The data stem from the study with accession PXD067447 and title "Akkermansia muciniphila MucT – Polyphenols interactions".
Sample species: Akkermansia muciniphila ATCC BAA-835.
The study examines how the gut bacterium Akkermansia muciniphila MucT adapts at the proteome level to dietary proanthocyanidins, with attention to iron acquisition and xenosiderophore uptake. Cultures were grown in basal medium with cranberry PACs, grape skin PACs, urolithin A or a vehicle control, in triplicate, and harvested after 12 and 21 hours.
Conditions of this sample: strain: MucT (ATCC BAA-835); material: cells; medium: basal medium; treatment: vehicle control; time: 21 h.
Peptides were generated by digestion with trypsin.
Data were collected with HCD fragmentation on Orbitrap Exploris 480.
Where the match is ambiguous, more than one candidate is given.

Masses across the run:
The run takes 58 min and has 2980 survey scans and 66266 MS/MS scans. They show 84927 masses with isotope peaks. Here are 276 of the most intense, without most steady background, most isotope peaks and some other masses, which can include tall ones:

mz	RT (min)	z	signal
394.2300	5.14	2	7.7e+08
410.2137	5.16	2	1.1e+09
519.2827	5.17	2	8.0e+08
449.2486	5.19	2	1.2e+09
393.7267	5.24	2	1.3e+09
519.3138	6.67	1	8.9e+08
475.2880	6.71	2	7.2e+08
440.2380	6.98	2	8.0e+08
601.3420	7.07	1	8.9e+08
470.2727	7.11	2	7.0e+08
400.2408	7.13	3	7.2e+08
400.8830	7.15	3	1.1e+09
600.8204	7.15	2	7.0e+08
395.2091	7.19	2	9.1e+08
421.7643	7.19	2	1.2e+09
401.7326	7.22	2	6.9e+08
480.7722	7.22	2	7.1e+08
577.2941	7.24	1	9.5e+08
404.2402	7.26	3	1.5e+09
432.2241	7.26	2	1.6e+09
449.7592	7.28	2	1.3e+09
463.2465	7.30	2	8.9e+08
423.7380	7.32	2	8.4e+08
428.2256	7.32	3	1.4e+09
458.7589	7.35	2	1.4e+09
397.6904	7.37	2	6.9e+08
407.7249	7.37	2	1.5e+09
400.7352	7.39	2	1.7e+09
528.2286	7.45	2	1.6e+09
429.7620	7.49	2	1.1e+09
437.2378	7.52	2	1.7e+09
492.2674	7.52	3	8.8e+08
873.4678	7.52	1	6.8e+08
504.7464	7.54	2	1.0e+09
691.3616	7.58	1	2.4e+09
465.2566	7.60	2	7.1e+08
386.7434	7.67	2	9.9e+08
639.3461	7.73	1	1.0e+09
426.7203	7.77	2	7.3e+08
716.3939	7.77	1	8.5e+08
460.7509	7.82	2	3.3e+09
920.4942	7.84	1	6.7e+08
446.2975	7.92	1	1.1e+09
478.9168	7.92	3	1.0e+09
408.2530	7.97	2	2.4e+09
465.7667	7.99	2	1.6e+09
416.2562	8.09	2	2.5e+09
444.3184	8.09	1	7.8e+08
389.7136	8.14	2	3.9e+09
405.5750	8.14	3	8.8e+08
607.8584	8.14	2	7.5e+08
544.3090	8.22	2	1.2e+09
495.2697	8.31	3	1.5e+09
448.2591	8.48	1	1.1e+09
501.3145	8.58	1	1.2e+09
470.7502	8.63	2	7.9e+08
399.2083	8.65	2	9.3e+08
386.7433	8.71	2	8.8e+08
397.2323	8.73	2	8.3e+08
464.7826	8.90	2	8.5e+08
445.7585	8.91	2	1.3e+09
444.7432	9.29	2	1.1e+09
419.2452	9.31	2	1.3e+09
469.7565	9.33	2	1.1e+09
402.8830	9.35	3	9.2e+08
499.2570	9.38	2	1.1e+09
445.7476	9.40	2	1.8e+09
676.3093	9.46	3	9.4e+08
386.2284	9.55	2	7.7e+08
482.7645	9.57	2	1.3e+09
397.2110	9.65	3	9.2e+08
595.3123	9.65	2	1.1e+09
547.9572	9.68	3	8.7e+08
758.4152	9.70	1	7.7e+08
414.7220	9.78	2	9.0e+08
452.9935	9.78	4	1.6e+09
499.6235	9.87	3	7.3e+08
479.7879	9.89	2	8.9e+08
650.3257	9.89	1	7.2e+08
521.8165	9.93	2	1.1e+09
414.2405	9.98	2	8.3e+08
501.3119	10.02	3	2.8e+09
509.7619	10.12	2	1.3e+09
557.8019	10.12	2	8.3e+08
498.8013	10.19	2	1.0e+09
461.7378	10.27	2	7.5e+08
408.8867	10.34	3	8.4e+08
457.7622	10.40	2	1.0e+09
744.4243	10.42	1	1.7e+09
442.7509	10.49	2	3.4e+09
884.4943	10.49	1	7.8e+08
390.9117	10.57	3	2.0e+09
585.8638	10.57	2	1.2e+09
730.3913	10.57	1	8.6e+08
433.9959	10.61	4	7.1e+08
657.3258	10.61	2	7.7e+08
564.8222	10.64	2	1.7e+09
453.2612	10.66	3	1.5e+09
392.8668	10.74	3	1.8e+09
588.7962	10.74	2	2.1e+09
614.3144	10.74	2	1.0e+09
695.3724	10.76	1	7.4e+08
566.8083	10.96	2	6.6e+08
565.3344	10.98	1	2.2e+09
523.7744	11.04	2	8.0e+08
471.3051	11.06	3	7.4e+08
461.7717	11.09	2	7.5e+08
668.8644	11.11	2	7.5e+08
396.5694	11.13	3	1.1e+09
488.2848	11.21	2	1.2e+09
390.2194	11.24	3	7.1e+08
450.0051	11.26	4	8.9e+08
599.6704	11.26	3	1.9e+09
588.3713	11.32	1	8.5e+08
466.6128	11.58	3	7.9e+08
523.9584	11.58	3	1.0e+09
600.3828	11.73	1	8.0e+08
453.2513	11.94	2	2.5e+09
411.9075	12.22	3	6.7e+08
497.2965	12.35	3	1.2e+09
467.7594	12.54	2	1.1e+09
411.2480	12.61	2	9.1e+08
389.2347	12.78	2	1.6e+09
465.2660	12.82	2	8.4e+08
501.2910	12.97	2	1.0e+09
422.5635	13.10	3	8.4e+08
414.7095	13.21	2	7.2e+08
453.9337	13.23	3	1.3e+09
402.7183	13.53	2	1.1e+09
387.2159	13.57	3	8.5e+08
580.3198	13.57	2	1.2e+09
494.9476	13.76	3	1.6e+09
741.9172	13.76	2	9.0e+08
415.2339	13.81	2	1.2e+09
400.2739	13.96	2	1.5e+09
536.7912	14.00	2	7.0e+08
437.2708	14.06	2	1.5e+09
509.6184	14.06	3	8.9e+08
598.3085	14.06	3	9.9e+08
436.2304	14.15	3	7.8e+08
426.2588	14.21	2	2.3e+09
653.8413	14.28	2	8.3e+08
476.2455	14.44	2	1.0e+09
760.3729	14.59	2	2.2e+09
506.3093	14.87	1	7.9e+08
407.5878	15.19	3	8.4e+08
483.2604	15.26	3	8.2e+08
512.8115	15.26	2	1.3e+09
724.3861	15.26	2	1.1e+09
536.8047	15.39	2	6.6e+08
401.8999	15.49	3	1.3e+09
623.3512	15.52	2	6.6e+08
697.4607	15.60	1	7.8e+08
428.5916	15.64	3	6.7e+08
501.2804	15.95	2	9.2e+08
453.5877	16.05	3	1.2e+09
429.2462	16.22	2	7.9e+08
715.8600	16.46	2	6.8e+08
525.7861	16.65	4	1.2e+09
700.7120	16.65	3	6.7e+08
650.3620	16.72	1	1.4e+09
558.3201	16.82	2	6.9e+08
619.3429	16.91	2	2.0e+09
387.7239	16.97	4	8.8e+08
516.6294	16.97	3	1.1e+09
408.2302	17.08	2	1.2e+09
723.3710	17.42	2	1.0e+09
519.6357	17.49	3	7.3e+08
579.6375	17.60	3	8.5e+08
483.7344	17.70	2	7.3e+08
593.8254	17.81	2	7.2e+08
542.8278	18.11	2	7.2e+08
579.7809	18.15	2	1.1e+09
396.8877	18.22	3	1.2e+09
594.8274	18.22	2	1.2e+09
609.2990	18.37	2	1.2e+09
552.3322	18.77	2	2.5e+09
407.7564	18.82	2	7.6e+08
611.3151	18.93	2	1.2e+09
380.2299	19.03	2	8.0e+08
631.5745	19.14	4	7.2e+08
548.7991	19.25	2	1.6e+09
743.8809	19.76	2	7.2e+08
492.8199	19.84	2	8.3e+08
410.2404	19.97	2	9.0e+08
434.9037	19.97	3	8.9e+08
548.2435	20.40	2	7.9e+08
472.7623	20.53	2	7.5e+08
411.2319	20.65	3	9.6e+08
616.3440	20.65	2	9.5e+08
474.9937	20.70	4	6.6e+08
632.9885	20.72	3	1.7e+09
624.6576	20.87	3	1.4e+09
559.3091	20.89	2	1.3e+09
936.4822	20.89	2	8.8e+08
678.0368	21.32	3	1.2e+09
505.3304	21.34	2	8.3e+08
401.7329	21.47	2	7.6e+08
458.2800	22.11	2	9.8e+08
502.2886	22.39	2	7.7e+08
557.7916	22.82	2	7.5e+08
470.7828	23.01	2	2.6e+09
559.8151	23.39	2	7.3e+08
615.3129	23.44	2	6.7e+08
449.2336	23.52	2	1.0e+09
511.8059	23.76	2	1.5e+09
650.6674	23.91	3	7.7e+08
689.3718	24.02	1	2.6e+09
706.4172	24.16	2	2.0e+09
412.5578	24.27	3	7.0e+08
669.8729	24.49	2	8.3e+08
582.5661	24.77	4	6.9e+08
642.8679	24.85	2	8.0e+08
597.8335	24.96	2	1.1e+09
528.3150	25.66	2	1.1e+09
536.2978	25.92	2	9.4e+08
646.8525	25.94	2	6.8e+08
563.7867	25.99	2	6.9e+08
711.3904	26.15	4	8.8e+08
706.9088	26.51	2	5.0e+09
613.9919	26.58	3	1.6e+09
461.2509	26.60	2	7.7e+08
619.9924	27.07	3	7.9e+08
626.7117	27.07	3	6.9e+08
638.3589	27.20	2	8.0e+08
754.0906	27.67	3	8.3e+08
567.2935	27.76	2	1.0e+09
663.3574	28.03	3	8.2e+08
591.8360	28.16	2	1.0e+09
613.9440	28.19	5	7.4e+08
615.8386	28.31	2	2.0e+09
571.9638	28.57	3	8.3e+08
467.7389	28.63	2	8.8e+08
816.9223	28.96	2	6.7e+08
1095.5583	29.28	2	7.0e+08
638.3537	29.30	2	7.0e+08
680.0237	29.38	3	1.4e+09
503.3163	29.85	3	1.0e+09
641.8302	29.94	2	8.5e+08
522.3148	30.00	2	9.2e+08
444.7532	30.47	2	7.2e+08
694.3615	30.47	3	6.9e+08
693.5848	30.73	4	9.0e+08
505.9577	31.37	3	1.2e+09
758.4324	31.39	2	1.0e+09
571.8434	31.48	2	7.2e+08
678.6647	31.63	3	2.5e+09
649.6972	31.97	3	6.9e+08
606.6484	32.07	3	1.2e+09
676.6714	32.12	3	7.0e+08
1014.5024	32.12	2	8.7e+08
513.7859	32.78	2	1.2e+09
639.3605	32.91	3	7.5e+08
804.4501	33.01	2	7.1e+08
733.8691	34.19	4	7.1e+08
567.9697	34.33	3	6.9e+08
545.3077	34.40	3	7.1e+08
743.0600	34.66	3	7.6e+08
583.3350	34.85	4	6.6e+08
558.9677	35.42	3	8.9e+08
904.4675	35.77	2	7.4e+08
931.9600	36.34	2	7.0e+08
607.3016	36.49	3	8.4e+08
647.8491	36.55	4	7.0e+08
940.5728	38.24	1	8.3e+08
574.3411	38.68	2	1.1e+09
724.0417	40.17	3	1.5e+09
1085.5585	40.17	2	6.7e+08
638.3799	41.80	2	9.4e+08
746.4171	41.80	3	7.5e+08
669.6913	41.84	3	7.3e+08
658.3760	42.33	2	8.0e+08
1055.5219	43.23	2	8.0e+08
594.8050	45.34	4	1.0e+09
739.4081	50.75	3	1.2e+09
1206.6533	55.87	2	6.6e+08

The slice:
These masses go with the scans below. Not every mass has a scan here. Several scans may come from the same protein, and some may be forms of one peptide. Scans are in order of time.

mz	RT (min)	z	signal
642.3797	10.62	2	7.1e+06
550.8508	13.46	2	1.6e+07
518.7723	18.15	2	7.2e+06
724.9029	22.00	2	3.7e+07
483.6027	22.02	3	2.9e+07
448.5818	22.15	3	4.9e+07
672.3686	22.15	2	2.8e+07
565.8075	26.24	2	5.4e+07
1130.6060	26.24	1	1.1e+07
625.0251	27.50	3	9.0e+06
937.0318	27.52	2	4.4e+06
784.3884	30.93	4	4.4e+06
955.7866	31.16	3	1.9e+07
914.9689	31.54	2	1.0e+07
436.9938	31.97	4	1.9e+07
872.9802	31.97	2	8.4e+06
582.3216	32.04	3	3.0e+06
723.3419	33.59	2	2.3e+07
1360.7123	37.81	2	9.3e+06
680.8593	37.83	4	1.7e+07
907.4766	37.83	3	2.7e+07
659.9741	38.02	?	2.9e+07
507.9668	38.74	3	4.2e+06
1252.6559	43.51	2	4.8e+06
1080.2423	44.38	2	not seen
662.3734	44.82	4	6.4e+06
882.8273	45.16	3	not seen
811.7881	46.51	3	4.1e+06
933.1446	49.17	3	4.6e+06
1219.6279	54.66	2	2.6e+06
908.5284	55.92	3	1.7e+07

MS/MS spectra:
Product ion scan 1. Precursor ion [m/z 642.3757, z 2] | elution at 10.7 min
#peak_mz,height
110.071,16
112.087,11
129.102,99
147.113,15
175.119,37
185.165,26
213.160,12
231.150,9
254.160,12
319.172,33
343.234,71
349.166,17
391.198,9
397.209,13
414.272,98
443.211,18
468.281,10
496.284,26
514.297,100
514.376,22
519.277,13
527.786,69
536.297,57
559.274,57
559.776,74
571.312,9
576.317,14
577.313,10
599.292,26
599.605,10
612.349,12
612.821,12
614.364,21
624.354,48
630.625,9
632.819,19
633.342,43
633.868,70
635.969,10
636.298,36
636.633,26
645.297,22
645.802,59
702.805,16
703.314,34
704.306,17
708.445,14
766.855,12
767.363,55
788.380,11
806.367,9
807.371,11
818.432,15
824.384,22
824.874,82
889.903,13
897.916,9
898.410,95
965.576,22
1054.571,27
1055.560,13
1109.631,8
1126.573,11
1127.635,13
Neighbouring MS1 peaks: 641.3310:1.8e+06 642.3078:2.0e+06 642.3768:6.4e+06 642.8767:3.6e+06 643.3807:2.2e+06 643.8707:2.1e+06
Peaks accounted for: 175.119 [y1], 319.172 [y3], 576.317 [y5], 818.432 [y7], 536.297 [y9^2+], 213.160 [b2], 708.445 [b6], 965.576 [b8], 1109.631 [b10], 1054.571 [y9-NH3], 527.786 [y9-NH3^2+], 577.313 [y10-NH3^2+], 185.165 [a2], 633.868 [precursor-NH3^2+], 496.284 [int PRLE], 112.087 [imm R-NH3]
Peptide: LVPRLEKEGSR
Confidence: 0.99

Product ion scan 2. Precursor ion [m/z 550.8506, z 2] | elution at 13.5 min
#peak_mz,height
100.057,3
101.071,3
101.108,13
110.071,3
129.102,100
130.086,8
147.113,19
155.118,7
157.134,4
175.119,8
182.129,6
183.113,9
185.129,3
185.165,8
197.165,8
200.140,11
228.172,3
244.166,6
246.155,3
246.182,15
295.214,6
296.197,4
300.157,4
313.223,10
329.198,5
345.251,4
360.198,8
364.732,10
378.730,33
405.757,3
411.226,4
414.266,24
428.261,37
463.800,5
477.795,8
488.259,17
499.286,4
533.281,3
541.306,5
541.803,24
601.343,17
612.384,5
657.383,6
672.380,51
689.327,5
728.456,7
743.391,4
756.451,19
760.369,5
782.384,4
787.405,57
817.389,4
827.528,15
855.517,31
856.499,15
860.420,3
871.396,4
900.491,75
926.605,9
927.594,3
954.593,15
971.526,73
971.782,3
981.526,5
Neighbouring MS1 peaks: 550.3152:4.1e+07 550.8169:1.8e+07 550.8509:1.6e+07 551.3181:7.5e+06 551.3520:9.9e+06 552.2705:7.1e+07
Peaks accounted for: 147.113 [y1], 246.182 [y2], 345.251 [y3], 657.383 [b6], 329.198 [b6^2+], 756.451 [b7], 378.730 [b7^2+], 855.517 [b8], 428.261 [b8^2+], 954.593 [b9], 477.795 [b9^2+], 129.102 [y1-H2O], 130.086 [y1-NH3], 228.172 [y2-H2O], 728.456 [a7], 827.528 [a8], 101.108 [imm K]
Peptide: GRKFPAVVVK
Confidence: 0.85
Next best: something else (0.15)
Probable co-eluting peptide: KALDALQNAR/2 at m/z 550.32, with 175.119 [y1], 200.140 [b2], 246.155 [y2], 313.223 [b3], 360.198 [y3], 488.259 [y4], 499.286 [b5], 601.343 [y5], 672.380 [y6], 787.405 [y7], 900.491 [y8], 971.526 [y9]

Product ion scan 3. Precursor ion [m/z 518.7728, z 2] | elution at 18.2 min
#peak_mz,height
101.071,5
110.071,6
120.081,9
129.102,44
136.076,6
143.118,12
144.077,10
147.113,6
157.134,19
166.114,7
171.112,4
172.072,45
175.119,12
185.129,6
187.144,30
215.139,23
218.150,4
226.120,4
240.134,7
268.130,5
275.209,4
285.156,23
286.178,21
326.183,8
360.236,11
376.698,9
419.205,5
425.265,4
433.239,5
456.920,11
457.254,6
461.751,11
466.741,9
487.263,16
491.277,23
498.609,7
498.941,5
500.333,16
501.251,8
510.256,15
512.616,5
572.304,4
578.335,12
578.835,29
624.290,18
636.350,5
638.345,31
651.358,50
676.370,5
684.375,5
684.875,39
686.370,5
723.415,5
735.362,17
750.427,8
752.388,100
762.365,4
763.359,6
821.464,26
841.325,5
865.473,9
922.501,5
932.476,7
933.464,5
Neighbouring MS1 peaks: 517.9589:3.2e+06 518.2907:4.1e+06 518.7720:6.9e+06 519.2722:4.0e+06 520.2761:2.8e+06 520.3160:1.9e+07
Peaks accounted for: 147.113 [y1], 360.236 [y3], 491.277 [y4], 638.345 [y5], 752.388 [y6], 376.698 [y6^2+], 865.473 [y7], 433.239 [y7^2+], 922.501 [y8], 461.751 [y8^2+], 172.072 [b2], 285.156 [b3], 129.102 [y1-H2O], 735.362 [y6-NH3], 268.130 [b3-NH3], 144.077 [a2], 510.256 [precursor-NH3^2+], 120.081 [imm F]
Peptide: NGINFMGRK
Confidence: 0.99
Probable co-eluting peptide: TLAVPEHLR/2 at m/z 518.30, with 175.119 [y1], 215.139 [b2], 286.178 [b3], 425.265 [y3], 651.358 [y5], 750.427 [y6], 821.464 [y7]

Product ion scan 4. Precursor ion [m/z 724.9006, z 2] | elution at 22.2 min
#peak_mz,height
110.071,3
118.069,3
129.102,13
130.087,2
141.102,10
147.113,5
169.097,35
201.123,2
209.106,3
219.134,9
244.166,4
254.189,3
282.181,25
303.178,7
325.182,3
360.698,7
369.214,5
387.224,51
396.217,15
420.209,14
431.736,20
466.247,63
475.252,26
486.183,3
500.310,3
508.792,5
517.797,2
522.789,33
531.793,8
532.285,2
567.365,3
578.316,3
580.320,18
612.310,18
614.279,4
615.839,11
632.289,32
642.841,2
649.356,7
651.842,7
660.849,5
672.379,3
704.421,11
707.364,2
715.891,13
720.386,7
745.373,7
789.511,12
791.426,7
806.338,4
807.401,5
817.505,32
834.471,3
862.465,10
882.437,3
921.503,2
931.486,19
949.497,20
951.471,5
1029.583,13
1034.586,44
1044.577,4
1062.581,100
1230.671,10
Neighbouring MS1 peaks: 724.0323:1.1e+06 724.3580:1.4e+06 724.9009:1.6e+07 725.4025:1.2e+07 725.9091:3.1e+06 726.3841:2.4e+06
Peaks accounted for: 219.134 [y2], 387.224 [y4], 500.310 [y5], 649.356 [b6], 720.386 [b7], 360.698 [b7^2+], 791.426 [b8], 396.217 [b8^2+], 862.465 [b9], 431.736 [b9^2+], 949.497 [b10], 475.252 [b10^2+], 1062.581 [b11], 531.793 [b11^2+], 580.320 [b12^2+], 1230.671 [b13], 615.839 [b13^2+], 672.379 [b14^2+], 201.123 [y2-H2O], 369.214 [y4-H2O], 931.486 [b10-H2O], 466.247 [b10-H2O^2+], 1044.577 [b11-H2O], 522.789 [b11-H2O^2+], 834.471 [a9], 921.503 [a10], 1034.586 [a11], 715.891 [precursor-H2O^2+], 141.102 [int PA-CO], 169.097 [int PA], 282.181 [int LPA], 110.071 [imm H]
Peptide: RHGQAVAAASLPALS
Confidence: 0.90

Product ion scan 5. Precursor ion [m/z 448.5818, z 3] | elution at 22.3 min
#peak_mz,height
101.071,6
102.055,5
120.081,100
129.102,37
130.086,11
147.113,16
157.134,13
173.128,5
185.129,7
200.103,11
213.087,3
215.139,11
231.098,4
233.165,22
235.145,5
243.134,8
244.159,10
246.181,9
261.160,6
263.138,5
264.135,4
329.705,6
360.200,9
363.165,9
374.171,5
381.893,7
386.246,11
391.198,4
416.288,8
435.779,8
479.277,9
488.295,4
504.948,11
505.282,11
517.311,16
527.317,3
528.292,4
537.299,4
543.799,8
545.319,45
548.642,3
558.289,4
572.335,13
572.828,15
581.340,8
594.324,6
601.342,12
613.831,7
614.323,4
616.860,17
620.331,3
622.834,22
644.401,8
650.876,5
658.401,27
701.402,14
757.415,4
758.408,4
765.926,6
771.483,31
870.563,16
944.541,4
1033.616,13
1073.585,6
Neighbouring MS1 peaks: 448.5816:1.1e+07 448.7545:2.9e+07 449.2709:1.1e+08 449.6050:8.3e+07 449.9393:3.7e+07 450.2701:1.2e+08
Peaks accounted for: 244.159 [y4^2+], 479.277 [y8^2+], 543.799 [y9^2+], 594.324 [y10^2+], 622.834 [y11^2+], 613.831 [y11-H2O^2+], 614.323 [y11-NH3^2+], 129.102 [a2], 102.055 [imm E]
Peptide: VGTELEIDVRGR
Confidence: 0.90
Probable co-eluting peptide: FLETVKEGDKVEGIVK/4 at m/z 448.50, with 147.113 [y1], 246.181 [y2], 261.160 [b2], 416.288 [y4], 644.401 [y6], 944.541 [y9], 1073.585 [y10]

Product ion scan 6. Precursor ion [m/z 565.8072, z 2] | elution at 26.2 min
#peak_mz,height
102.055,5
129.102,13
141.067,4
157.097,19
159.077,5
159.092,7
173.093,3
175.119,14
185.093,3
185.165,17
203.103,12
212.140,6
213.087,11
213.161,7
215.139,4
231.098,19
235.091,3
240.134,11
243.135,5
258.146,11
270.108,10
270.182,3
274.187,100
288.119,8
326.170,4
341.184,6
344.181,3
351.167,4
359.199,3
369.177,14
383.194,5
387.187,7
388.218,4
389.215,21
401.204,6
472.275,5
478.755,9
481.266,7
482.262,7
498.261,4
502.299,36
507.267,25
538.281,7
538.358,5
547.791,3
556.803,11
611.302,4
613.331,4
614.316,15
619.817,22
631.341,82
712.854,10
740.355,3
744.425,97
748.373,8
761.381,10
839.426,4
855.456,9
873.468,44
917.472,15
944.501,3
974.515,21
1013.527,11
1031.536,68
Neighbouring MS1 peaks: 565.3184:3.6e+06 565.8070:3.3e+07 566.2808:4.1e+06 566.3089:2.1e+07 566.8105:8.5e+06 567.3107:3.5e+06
Peaks accounted for: 175.119 [y1], 274.187 [y2], 389.215 [y3], 502.299 [y4], 631.341 [y5], 744.425 [y6], 873.468 [y7], 974.515 [y8], 1031.536 [y9], 157.097 [b2], 258.146 [b3], 387.187 [b4], 613.331 [y5-H2O], 614.316 [y5-NH3], 855.456 [y7-H2O], 478.755 [y8-H2O^2+], 1013.527 [y9-H2O], 507.267 [y9-H2O^2+], 240.134 [b3-H2O], 369.177 [b4-H2O], 482.262 [b5-H2O], 611.302 [b6-H2O], 129.102 [a2], 556.803 [precursor-H2O^2+], 141.067 [int GT-H2O], 159.077 [int GT], 203.103 [int TE-CO], 213.087 [int TE-H2O], 215.139 [int EL-CO], 231.098 [int TE], 243.135 [int EL], 270.108 [int GTE-H2O], 288.119 [int GTE], 326.170 [int TEL-H2O], 344.181 [int TEL], 401.204 [int GTEL], 102.055 [imm E]
Peptide: VGTELEIDVR
Confidence: 0.99

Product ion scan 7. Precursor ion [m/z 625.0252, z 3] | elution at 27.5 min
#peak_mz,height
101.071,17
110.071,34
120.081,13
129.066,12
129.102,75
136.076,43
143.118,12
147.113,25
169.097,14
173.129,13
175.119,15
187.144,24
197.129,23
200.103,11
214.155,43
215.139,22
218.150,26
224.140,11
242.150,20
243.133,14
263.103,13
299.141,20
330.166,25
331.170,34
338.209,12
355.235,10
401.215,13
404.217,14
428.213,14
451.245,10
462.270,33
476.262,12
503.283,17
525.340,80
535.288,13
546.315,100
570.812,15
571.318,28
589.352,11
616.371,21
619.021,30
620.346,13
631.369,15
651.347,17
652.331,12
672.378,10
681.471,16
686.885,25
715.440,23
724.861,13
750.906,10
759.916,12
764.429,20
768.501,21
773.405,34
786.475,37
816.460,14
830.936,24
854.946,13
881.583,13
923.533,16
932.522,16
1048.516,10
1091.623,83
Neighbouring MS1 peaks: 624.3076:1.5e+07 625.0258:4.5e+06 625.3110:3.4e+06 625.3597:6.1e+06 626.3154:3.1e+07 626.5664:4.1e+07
Peaks accounted for: 147.113 [y1], 218.150 [y2], 404.217 [y4], 503.283 [y5], 616.371 [y6], 715.440 [y7], 786.475 [y8], 923.533 [y9], 462.270 [y9^2+], 1091.623 [y11], 546.315 [y11^2+], 631.369 [y13^2+], 759.916 [y15^2+], 816.460 [y16^2+], 242.150 [b2], 355.235 [b3], 129.102 [y1-H2O], 330.166 [y3-NH3], 686.885 [y14-NH3^2+], 224.140 [b2-H2O], 338.209 [b3-NH3], 651.347 [b6-H2O], 652.331 [b6-NH3], 764.429 [b7-H2O], 932.522 [b9-H2O], 570.812 [b11-H2O^2+], 620.346 [b12-H2O^2+], 101.071 [a1], 214.155 [a2], 619.021 [precursor-H2O^3+], 169.097 [int PA], 215.139 [int LE-CO], 243.133 [int LE], 428.213 [int LEQG], 476.262 [int PAHAV], 110.071 [imm H]
Peptide: QLLEQGIPAHAVIVGEAK
Confidence: 0.99

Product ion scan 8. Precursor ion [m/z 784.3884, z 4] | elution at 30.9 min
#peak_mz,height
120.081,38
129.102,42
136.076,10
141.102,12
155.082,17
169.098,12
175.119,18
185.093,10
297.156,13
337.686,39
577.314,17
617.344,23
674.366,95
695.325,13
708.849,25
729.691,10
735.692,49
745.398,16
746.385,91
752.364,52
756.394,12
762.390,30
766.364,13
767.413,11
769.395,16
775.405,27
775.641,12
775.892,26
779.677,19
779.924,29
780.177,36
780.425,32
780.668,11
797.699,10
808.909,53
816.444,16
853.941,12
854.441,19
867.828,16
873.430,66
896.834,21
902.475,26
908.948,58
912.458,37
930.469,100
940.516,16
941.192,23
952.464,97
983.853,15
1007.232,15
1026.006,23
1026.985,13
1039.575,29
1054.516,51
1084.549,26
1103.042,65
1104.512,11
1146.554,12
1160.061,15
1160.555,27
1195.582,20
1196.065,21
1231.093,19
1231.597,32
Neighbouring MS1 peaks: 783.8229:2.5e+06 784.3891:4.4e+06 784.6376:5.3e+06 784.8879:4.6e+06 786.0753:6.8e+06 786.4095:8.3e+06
Peaks accounted for: 175.119 [y1], 577.314 [y5], 674.366 [y6], 337.686 [y6^2+], 745.398 [y7], 816.444 [y8], 708.849 [y13^2+], 752.364 [y14^2+], 808.909 [y15^2+], 873.430 [y16^2+], 908.948 [y17^2+], 952.464 [y18^2+], 1026.006 [y19^2+], 1054.516 [y20^2+], 1103.042 [y21^2+], 735.692 [y21^3+], 1146.554 [y22^2+], 617.344 [b5], 746.385 [b6], 930.469 [b8], 1084.549 [b10], 1231.597 [b11], 1160.061 [b21^2+], 1195.582 [b22^2+], 1231.093 [b23^2+], 912.458 [b8-H2O], 902.475 [a8], 141.102 [int AP-CO], 155.082 [int PG], 169.098 [int AP], 185.093 [int PS], 120.081 [imm F], 1160.555 [b21^2+ 13C]
Peptide: LRFAEEPSPGFSAELSGREEEAAPSIAMR
Confidence: 0.99

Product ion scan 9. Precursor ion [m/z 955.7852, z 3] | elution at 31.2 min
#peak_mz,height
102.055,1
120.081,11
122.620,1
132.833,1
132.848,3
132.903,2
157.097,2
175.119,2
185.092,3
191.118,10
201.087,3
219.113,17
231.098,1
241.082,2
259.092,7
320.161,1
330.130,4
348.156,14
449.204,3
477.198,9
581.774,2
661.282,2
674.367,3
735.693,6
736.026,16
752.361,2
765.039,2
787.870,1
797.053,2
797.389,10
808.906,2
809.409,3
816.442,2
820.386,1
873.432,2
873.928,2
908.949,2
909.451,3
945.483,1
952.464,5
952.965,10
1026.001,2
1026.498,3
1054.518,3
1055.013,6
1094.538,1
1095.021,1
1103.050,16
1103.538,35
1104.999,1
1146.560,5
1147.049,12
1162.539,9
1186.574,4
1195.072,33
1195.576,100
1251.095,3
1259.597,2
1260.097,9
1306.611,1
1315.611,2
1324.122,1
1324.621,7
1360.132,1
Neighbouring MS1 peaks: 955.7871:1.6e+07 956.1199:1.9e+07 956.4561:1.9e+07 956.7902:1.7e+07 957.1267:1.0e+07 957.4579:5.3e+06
Compared with scan 8, this peptide measures about 269.19 Da lighter. Recurring here: scan 8's y14^2+, y15^2+, y16^2+, y17^2+, y18^2+, y19^2+, y20^2+ and y22^2+. Shifted by that mass: that scan's b5 to 348.156 (b3 here), b6 to 477.198 (b4 here), b8 to 661.282 (b6 here).
Peaks accounted for: 175.119 [y1], 674.367 [y6], 816.442 [y8], 945.483 [y9], 752.361 [y14^2+], 808.906 [y15^2+], 873.432 [y16^2+], 908.949 [y17^2+], 952.464 [y18^2+], 1026.001 [y19^2+], 1054.518 [y20^2+], 1146.560 [y22^2+], 1195.072 [y23^2+], 1259.597 [y24^2+], 1324.122 [y25^2+], 219.113 [b2], 348.156 [b3], 477.198 [b4], 661.282 [b6], 1186.574 [y23-NH3^2+], 1251.095 [y24-NH3^2+], 1315.611 [y25-NH3^2+], 191.118 [a2], 320.161 [a3], 449.204 [a4], 330.130 [int AEE], 102.055 [imm E], 120.081 [imm F], 809.409 [y15^2+ 13C], 873.928 [y16^2+ 13C], 909.451 [y17^2+ 13C], 952.965 [y18^2+ 13C], 1026.498 [y19^2+ 13C], 1055.013 [y20^2+ 13C]
Peptide: FAEEPSPGFSAELSGREEEAAPSIAMR
Confidence: 0.99

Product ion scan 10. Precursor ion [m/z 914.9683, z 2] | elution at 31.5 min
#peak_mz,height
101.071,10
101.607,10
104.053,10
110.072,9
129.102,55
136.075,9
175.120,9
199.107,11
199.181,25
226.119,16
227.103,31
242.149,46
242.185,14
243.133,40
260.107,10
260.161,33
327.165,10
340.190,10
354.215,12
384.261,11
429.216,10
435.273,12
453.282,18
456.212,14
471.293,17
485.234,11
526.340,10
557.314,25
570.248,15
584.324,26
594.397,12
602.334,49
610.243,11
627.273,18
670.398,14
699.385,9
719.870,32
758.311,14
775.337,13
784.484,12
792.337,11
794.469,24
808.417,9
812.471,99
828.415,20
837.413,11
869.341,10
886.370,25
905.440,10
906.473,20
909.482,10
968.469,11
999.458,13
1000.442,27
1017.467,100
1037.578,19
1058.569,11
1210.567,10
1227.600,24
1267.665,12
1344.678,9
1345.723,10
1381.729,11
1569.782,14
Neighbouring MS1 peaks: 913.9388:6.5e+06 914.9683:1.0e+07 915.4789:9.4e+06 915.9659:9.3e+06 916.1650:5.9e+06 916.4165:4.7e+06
Peaks accounted for: 260.161 [y2], 1017.467 [y9], 1227.600 [y11], 384.261 [b4], 471.293 [b5], 602.334 [b6], 699.385 [b7], 812.471 [b8], 1037.578 [b10], 1267.665 [b12], 1381.729 [b13], 719.870 [b14^2+], 1569.782 [b15], 242.149 [y2-H2O], 243.133 [y2-NH3], 775.337 [y7-NH3], 999.458 [y9-H2O], 1000.442 [y9-NH3], 1210.567 [y11-NH3], 453.282 [b5-H2O], 584.324 [b6-H2O], 794.469 [b8-H2O], 226.119 [int PQ], 242.185 [int LK], 260.107 [int MQ], 327.165 [int PQT], 429.216 [int SMPL], 456.212 [int PQTE], 570.248 [int PQTEN], 627.273 [int PQTENG], 101.071 [imm Q], 104.053 [imm M]
Peptide: AALKSMPLPQTENGMQL
Confidence: 0.99

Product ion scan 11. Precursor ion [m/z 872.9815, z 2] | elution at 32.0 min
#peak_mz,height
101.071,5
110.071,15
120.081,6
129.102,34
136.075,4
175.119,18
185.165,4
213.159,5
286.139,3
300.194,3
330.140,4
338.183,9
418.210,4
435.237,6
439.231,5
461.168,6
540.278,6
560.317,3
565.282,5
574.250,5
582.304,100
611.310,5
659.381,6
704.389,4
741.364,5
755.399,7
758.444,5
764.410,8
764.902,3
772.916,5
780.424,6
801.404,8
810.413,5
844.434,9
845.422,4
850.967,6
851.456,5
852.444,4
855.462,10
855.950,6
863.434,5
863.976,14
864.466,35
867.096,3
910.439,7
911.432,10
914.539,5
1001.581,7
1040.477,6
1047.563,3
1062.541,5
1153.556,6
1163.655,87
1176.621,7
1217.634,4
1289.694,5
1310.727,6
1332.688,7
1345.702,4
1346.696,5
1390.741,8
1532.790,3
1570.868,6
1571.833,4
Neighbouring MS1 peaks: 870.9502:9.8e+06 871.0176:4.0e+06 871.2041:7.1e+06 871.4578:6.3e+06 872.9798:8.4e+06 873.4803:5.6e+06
Peaks accounted for: 175.119 [y1], 435.237 [y3], 582.304 [y4], 810.413 [y6], 772.916 [y12^2+], 338.183 [b3], 439.231 [b4], 1163.655 [b10], 1310.727 [b11], 704.389 [b12^2+], 418.210 [y3-NH3], 565.282 [y4-NH3], 1176.621 [y9-NH3], 1289.694 [y10-NH3], 764.410 [y12-NH3^2+], 1390.741 [b12-NH3], 863.976 [precursor-H2O^2+], 864.466 [precursor-NH3^2+], 110.071 [imm H], 120.081 [imm F], 136.075 [imm Y]
Peptide: SLHTLNIRLDFPYR
Confidence: 0.99

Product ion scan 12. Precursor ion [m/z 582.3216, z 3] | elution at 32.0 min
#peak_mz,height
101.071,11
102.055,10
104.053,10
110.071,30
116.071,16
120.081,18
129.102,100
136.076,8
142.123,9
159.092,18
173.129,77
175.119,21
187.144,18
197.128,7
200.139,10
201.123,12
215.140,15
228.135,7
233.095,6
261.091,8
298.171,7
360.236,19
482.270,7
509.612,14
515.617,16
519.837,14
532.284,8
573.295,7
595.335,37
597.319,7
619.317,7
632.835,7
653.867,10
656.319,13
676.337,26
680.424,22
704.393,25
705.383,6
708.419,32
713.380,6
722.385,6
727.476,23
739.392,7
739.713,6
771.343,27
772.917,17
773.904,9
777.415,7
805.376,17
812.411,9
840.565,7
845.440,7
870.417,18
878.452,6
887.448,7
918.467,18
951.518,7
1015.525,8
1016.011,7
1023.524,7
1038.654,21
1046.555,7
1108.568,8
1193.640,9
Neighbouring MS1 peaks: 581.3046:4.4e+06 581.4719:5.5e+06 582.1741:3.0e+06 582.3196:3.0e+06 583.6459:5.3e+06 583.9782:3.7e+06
The same neutral mass as scan 11, in a different charge state and at about the same time. Recurring here: that scan's b12^2+, y1 and y12^2+.
Peaks accounted for: 175.119 [y1], 1193.640 [y9], 597.319 [y9^2+], 653.867 [y10^2+], 772.917 [y12^2+], 515.617 [y12^3+], 201.123 [b2], 704.393 [b12^2+], 777.415 [b13-NH3^2+], 173.129 [a2], 532.284 [int RLDF], 110.071 [imm H], 120.081 [imm F], 136.076 [imm Y]
Peptide: SLHTLNIRLDFPYR
Confidence: 0.90

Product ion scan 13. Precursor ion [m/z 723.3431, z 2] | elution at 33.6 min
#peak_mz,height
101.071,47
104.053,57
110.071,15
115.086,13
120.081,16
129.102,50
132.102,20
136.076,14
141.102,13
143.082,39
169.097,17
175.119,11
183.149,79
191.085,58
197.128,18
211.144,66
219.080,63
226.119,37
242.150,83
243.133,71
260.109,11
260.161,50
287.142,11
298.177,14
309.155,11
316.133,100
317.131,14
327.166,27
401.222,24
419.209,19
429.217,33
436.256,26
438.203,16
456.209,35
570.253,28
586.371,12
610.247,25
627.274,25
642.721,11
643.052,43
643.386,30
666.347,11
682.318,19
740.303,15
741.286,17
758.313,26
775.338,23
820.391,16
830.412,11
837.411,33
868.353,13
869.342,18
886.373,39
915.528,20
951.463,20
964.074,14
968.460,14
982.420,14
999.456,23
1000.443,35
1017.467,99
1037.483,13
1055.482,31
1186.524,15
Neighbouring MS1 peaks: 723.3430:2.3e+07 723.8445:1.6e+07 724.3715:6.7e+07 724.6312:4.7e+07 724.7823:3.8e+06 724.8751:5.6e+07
Compared with scan 10, the neutral mass is about 383.25 Da lighter. Shared peaks include scan 10's y2 and y9. Shifted by that mass: that scan's b6 to 219.080 (b2 here), b7 to 316.133 (b3 here), b8 to 429.217 (b4 here), b15 to 1186.524 (b11 here).
Peaks accounted for: 132.102 [y1], 260.161 [y2], 1017.467 [y9], 219.080 [b2], 316.133 [b3], 429.217 [b4], 1055.482 [b10], 1186.524 [b11], 242.150 [y2-H2O], 243.133 [y2-NH3], 999.456 [y9-H2O], 1000.443 [y9-NH3], 191.085 [a2], 401.222 [a4], 309.155 [int PQT-H2O], 327.166 [int PQT], 436.256 [int PLPQ], 456.209 [int PQTE], 570.253 [int PQTEN], 627.274 [int PQTENG], 666.347 [int PLPQTE], 101.071 [imm Q], 104.053 [imm M]
Peptide: SMPLPQTENGMQL
Confidence: 0.99

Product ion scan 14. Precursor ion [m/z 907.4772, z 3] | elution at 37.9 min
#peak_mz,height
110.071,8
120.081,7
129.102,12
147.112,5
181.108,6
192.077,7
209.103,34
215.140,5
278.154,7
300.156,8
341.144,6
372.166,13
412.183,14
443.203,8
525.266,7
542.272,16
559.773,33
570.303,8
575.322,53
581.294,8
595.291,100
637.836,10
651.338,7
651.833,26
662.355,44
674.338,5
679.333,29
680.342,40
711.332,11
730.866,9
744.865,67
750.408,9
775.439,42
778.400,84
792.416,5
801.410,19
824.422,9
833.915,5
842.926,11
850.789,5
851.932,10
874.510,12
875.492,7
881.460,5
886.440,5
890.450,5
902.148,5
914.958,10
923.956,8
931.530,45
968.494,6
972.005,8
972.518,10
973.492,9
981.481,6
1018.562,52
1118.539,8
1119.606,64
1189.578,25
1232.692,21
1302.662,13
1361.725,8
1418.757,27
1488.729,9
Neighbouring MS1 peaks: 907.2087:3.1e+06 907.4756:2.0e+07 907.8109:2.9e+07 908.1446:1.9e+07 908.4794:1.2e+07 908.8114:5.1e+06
Peaks accounted for: 147.112 [y1], 278.154 [y2], 575.322 [y5], 662.355 [y6], 775.439 [y7], 874.510 [y8], 931.530 [y9], 1018.562 [y10], 1119.606 [y11], 1232.692 [y12], 1361.725 [y13], 1418.757 [y14], 972.005 [y20^2+], 209.103 [b2], 372.166 [b3], 443.203 [b4], 542.272 [b5], 679.333 [b6], 778.400 [b7], 1118.539 [b11], 559.773 [b11^2+], 1189.578 [b12], 595.291 [b12^2+], 1302.662 [b13], 651.833 [b13^2+], 680.342 [b14^2+], 1488.729 [b15], 744.865 [b15^2+], 801.410 [b16^2+], 851.932 [b17^2+], 923.956 [b19^2+], 973.492 [b20^2+], 129.102 [y1-H2O], 842.926 [b17-H2O^2+], 886.440 [b18-H2O^2+], 914.958 [b19-H2O^2+], 181.108 [a2], 651.338 [a6], 750.408 [a7], 215.140 [int LT], 300.156 [int IGE], 341.144 [int PGGE], 412.183 [int PGGEA], 525.266 [int PGGEAI], 110.071 [imm H]
Peptide: AHYAVHVPGGEAIGELTSGVLSPSLMK
Confidence: 0.99

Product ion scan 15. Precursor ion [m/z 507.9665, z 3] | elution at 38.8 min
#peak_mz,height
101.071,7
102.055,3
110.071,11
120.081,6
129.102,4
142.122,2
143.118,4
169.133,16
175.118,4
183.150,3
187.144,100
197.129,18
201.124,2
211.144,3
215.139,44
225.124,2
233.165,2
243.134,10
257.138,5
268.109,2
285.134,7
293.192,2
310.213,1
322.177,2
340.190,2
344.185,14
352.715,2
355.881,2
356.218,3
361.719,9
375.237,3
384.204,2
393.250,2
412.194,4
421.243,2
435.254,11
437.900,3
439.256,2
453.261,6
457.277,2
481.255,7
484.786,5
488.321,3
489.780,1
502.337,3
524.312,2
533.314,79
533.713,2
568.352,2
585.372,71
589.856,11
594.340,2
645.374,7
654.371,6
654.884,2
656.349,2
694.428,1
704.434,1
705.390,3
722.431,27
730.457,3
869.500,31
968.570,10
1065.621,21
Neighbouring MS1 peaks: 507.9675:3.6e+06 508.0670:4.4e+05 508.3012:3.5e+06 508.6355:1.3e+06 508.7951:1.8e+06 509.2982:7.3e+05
Peaks accounted for: 175.118 [y1], 375.237 [y3], 488.321 [y4], 585.372 [y5], 293.192 [y5^2+], 722.431 [y6], 361.719 [y6^2+], 869.500 [y7], 435.254 [y7^2+], 968.570 [y8], 484.786 [y8^2+], 1065.621 [y9], 533.314 [y9^2+], 589.856 [y10^2+], 654.371 [y11^2+], 215.139 [b2], 344.185 [b3], 352.715 [y6-H2O^2+], 524.312 [y9-H2O^2+], 645.374 [y11-H2O^2+], 197.129 [b2-H2O], 439.256 [b4-H2O], 187.144 [a2], 183.150 [int LP-CO], 201.124 [int LS], 211.144 [int LP], 225.124 [int LE-H2O], 243.134 [int LE], 257.138 [int FH-CO], 285.134 [int FH], 310.213 [int LPV], 356.218 [int LEL], 384.204 [int VFH], 481.255 [int PVFH], 102.055 [imm E], 110.071 [imm H], 120.081 [imm F]
Peptide: TLELPVFHPLLSR
Confidence: 0.99

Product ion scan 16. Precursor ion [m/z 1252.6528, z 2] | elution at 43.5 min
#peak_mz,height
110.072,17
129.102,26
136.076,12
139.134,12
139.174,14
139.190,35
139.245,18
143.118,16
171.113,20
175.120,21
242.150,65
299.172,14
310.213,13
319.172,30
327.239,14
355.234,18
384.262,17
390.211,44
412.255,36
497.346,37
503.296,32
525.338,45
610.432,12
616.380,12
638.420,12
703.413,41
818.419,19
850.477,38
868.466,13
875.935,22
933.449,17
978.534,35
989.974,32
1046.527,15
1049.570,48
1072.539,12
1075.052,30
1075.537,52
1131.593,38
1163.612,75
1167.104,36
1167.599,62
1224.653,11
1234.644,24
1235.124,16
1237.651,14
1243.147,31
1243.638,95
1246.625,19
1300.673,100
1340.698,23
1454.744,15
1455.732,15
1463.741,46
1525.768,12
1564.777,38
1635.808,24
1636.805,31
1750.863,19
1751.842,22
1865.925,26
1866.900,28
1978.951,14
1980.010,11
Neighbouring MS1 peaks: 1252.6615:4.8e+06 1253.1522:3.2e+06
Peaks accounted for: 175.120 [y1], 319.172 [y3], 390.211 [y4], 503.296 [y5], 616.380 [y6], 703.413 [y7], 850.477 [y8], 978.534 [y9], 1049.570 [y10], 1163.612 [y11], 1300.673 [y12], 1463.741 [y13], 1564.777 [y14], 1635.808 [y15], 818.419 [y15^2+], 1750.863 [y16], 875.935 [y16^2+], 933.449 [y17^2+], 1978.951 [y18], 989.974 [y18^2+], 1046.527 [y19^2+], 1075.052 [y20^2+], 1131.593 [y21^2+], 1167.104 [y22^2+], 171.113 [b2], 242.150 [b3], 355.234 [b4], 412.255 [b5], 525.338 [b6], 638.420 [b7], 868.466 [b9], 1340.698 [b13], 1454.744 [b14], 1525.768 [b15], 1636.805 [b16-NH3], 143.118 [a2], 327.239 [a4], 384.262 [a5], 497.346 [a6], 610.432 [a7], 1243.147 [precursor-H2O^2+], 1243.638 [precursor-NH3^2+], 110.072 [imm H], 136.076 [imm Y], 1167.599 [y22^2+ 13C]
Peptide: GIALGLLDDATYHNAQFSLLAGSR with an M+1 precursor
Confidence: 0.90

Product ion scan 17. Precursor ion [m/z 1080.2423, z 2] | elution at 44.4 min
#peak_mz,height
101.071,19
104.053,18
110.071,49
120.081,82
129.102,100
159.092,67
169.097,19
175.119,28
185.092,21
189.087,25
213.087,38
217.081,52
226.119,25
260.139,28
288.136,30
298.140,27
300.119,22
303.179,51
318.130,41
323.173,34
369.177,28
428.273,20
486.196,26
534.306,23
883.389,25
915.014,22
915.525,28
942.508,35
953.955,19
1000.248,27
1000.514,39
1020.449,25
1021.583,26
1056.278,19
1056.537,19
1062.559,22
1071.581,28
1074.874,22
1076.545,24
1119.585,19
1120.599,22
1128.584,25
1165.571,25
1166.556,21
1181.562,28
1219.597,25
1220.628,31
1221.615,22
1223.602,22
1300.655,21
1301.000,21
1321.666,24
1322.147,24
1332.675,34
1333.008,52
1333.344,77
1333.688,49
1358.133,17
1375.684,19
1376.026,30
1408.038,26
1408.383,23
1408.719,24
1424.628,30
Peaks accounted for: no ion series assigned
Peptide: unidentified

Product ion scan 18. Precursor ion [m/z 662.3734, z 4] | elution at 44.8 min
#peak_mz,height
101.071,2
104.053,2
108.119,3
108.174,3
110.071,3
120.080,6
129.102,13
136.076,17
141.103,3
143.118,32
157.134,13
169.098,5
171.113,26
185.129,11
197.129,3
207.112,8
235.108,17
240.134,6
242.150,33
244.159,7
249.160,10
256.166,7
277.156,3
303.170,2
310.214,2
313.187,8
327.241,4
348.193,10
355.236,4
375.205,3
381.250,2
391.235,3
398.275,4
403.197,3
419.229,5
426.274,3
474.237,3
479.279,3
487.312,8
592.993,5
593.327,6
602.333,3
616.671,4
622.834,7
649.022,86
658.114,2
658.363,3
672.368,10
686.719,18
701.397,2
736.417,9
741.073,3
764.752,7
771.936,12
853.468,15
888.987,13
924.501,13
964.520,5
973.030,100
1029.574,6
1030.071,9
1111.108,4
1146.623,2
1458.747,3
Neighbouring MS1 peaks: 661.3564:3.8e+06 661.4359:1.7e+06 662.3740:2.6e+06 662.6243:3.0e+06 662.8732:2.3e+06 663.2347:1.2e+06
Compared with scan 5, this peptide measures about 1302.74 Da heavier. Recurring here: scan 5's y4^2+, y8^2+ and y11^2+.
Peaks accounted for: 487.312 [y4], 244.159 [y4^2+], 602.333 [y5], 479.279 [y8^2+], 622.834 [y11^2+], 672.368 [y12^2+], 736.417 [y13^2+], 771.936 [y14^2+], 853.468 [y15^2+], 888.987 [y16^2+], 592.993 [y16^3+], 924.501 [y17^2+], 616.671 [y17^3+], 973.030 [y18^2+], 649.022 [y18^3+], 1029.574 [y19^2+], 686.719 [y19^3+], 1111.108 [y20^2+], 741.073 [y20^3+], 1146.623 [y21^2+], 764.752 [y21^3+], 171.113 [b2], 242.150 [b3], 355.236 [b4], 426.274 [b5], 964.520 [y18-NH3^2+], 143.118 [a2], 327.241 [a4], 398.275 [a5], 658.114 [precursor-NH3^4+], 141.103 [int PA-CO], 157.134 [int IA-CO], 169.098 [int PA], 185.129 [int IA], 207.112 [int AY-CO], 235.108 [int AY], 240.134 [int PAA], 249.160 [int YL-CO], 256.166 [int ALA], 277.156 [int YL], 348.193 [int LAY], 403.197 [int PAAY], 419.229 [int ALAY], 474.237 [int PAAYA], 136.076 [imm Y], 593.327 [y16^3+ 13C], 658.363 [precursor-NH3^4+ 13C], 1030.071 [y19^2+ 13C]
Peptide: GIALAYLPAAYAKVGTELEIDVRGR
Confidence: 0.99

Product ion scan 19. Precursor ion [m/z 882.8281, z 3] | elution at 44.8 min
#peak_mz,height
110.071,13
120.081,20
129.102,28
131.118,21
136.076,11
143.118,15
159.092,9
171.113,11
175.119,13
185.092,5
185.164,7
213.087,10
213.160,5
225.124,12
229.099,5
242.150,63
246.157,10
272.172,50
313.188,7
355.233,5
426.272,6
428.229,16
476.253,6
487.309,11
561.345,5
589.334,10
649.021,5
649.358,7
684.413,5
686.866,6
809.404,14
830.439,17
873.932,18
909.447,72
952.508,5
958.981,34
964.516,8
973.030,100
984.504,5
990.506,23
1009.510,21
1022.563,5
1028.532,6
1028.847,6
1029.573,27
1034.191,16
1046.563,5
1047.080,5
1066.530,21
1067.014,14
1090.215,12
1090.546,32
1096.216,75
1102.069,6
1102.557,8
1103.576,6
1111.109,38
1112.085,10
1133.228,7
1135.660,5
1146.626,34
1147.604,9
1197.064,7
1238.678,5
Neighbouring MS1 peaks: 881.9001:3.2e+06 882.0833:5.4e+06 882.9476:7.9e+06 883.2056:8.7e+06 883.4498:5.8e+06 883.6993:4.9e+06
The same neutral mass as scan 18, in a different charge state and at about the same time. The peaks in common include that scan's b3, b4, b5, y4, y18^2+, y19^2+, y20^2+ and y21^2+.
Peaks accounted for: 175.119 [y1], 487.309 [y4], 973.030 [y18^2+], 1029.573 [y19^2+], 1111.109 [y20^2+], 1146.626 [y21^2+], 1238.678 [y23^2+], 171.113 [b2], 242.150 [b3], 355.233 [b4], 426.272 [b5], 589.334 [b6], 964.516 [y18-NH3^2+], 684.413 [b7-H2O], 143.118 [a2], 428.229 [int DVRG], 136.076 [imm Y]
Peptide: GIALAYLPAAYAKVGTELEIDVRGR
Confidence: 0.90

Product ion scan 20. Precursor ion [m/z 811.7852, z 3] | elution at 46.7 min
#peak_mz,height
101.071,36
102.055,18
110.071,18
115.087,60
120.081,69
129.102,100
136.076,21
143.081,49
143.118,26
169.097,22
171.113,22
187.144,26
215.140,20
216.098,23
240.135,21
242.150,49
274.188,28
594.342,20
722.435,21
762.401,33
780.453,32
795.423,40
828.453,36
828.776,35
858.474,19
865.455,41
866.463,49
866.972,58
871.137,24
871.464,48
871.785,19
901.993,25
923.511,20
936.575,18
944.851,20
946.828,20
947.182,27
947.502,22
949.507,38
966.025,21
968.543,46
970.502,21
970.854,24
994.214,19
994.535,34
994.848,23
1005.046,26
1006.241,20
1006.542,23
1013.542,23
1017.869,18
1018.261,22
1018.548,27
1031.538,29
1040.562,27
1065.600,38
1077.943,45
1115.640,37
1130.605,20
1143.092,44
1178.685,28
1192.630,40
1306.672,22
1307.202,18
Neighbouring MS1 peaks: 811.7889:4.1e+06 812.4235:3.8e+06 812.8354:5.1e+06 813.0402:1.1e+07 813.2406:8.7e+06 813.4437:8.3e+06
Relative to scan 19, the neutral mass is about 213.13 Da lighter. Recurring here: that scan's b2 and b3. Moved by the same mass, divided by the ion's charge: that scan's y4 to 274.188 (y2 here), y18^2+ to 866.463 (y16^2+ here).
Peaks accounted for: 274.188 [y2], 1031.538 [y9], 1130.605 [y10], 866.463 [y16^2+], 171.113 [b2], 242.150 [b3], 901.993 [b18^2+], 143.118 [a2], 102.055 [imm E], 136.076 [imm Y], 866.972 [y16^2+ 13C]
Peptide: GIALAYLPAAYAKVGTELEIDVR
Confidence: 0.90

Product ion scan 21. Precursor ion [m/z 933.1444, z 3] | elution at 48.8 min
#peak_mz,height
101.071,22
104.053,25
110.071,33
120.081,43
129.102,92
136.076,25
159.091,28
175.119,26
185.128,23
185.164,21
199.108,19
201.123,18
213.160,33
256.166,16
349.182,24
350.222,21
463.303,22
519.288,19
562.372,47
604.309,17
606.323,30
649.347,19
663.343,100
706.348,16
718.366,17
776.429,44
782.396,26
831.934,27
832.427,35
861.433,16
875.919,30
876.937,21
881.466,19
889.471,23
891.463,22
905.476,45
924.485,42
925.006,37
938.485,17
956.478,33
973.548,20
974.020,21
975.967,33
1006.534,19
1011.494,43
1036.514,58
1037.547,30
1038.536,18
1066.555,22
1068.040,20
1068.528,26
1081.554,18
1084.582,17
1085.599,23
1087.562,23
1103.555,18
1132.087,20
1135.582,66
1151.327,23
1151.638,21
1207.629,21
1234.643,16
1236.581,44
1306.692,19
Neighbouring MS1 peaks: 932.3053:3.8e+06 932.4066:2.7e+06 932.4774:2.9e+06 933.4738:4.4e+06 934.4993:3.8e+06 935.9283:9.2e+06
Peaks accounted for: 175.119 [y1], 349.182 [y3], 519.288 [y5], 606.323 [y6], 663.343 [y7], 776.429 [y8], 905.476 [y9], 1036.514 [y10], 1135.582 [y11], 1234.643 [y12], 213.160 [b2], 350.222 [b3], 463.303 [b4], 562.372 [b5], 1006.534 [b9], 1207.629 [b12], 604.309 [b12^2+], 1306.692 [b13], 718.366 [b14^2+], 782.396 [b15^2+], 831.934 [b16^2+], 881.466 [b17^2+], 1011.494 [b19^2+], 1068.040 [b20^2+], 938.485 [b18-NH3^2+], 1087.562 [b21-H2O^2+], 185.164 [a2], 201.123 [int LS], 101.071 [imm Q], 104.053 [imm M], 110.071 [imm H]
Peptide: IVHLVPSMESGGVEQVVMELGSGLSSR
Confidence: 0.99

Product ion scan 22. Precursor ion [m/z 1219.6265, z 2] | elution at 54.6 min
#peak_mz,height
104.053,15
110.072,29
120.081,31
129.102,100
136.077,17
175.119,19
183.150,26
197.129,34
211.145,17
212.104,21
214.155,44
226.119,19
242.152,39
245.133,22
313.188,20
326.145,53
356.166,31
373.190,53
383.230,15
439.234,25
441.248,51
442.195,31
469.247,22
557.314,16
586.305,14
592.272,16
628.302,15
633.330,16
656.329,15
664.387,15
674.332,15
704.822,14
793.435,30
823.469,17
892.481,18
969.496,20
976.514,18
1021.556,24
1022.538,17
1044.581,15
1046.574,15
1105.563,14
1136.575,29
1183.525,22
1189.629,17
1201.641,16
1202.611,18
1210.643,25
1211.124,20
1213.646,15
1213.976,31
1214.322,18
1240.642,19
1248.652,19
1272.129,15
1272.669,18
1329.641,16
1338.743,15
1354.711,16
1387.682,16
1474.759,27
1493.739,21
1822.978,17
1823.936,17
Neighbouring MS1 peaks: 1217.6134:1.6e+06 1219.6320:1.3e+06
Peaks accounted for: no ion series assigned
Peptide: unassigned

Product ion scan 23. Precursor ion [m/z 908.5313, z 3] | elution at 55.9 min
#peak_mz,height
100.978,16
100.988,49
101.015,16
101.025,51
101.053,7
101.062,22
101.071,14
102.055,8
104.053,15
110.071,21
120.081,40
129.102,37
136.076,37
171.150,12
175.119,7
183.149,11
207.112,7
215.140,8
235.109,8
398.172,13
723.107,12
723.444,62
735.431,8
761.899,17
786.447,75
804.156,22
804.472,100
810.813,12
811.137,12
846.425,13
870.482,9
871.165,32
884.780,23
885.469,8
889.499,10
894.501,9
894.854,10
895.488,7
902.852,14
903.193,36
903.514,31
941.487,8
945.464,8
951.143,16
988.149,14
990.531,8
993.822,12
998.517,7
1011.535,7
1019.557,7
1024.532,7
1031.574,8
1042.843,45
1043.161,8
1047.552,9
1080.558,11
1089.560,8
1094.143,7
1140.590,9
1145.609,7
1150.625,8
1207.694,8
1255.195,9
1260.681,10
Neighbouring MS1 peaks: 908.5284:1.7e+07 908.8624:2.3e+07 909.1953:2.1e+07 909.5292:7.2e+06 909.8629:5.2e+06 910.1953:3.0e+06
Peaks accounted for: no ion series assigned
Peptide: unidentified

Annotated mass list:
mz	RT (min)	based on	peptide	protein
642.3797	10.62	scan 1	LVPRLEKEGSR	Glycosyl transferase group 1 (B2UNG8)
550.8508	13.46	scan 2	GRKFPAVVVK	gcvT
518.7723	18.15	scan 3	NGINFMGRK	3-dehydroquinate synthase (B2UPX3)
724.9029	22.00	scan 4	RHGQAVAAASLPALS	ROK family protein (B2UPF0)
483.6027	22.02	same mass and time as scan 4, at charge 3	RHGQAVAAASLPALS	ROK family protein (B2UPF0)
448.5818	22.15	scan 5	VGTELEIDVRGR	gcvT
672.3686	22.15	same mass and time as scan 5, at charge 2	VGTELEIDVRGR	gcvT
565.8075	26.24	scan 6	VGTELEIDVR	gcvT
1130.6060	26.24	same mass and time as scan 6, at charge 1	VGTELEIDVR	gcvT
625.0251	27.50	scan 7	QLLEQGIPAHAVIVGEAK	Glycosyl transferase group 1 (B2UNG8)
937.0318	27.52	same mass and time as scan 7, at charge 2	QLLEQGIPAHAVIVGEAK	Glycosyl transferase group 1 (B2UNG8)
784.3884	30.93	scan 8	LRFAEEPSPGFSAELSGREEEAAPSIAMR	FHA domain containing protein (B2UQ28)
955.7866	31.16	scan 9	FAEEPSPGFSAELSGREEEAAPSIAMR	FHA domain containing protein (B2UQ28)
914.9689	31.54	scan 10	AALKSMPLPQTENGMQL	FHA domain containing protein (B2UQ28)
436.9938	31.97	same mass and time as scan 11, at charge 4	SLHTLNIRLDFPYR	3-dehydroquinate synthase (B2UPX3)
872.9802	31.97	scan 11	SLHTLNIRLDFPYR	3-dehydroquinate synthase (B2UPX3)
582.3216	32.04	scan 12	SLHTLNIRLDFPYR	3-dehydroquinate synthase (B2UPX3)
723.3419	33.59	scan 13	SMPLPQTENGMQL	FHA domain containing protein (B2UQ28)
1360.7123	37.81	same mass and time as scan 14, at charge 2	AHYAVHVPGGEAIGELTSGVLSPSLMK	gcvT
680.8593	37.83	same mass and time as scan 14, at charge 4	AHYAVHVPGGEAIGELTSGVLSPSLMK	gcvT
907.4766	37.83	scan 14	AHYAVHVPGGEAIGELTSGVLSPSLMK	gcvT
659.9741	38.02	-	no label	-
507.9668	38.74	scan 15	TLELPVFHPLLSR	3-dehydroquinate synthase (B2UPX3)
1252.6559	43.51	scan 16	GIALGLLDDATYHNAQFSLLAGSR with an M+1 precursor	Putative PAS/PAC sensor protein (B2ULF0)
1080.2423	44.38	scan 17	no label	-
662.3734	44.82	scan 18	GIALAYLPAAYAKVGTELEIDVRGR	gcvT
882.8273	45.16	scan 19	GIALAYLPAAYAKVGTELEIDVRGR	gcvT
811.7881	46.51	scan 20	GIALAYLPAAYAKVGTELEIDVR	gcvT
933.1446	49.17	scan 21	IVHLVPSMESGGVEQVVMELGSGLSSR	Glycosyl transferase group 1 (B2UNG8)
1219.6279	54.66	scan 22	no label	-
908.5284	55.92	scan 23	no label	-

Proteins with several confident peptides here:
- Scans 1, 7 and 21: 3 peptides of Glycosyl transferase group 1 (Amuc_0442, B2UNG8). These scans cover residues 3-29, 42-52 and 216-233 of its 370 residues.
- Scans 2, 5, 6, 14, 18, 19 and 20: 6 peptides of Aminomethyltransferase (gcvT, B2UNH2). These scans cover residues 295-354 of its 361 residues.
- Scans 3, 11, 12 and 15: 3 peptides of 3-dehydroquinate synthase (Amuc_0671, B2UPX3). These scans cover residues 2-15, 155-163 and 312-324 of its 387 residues.
- Scans 8, 9, 10 and 13: 4 peptides of FHA domain containing protein (Amuc_0726, B2UQ28). These scans cover residues 94-122 and 182-198 of its 198 residues.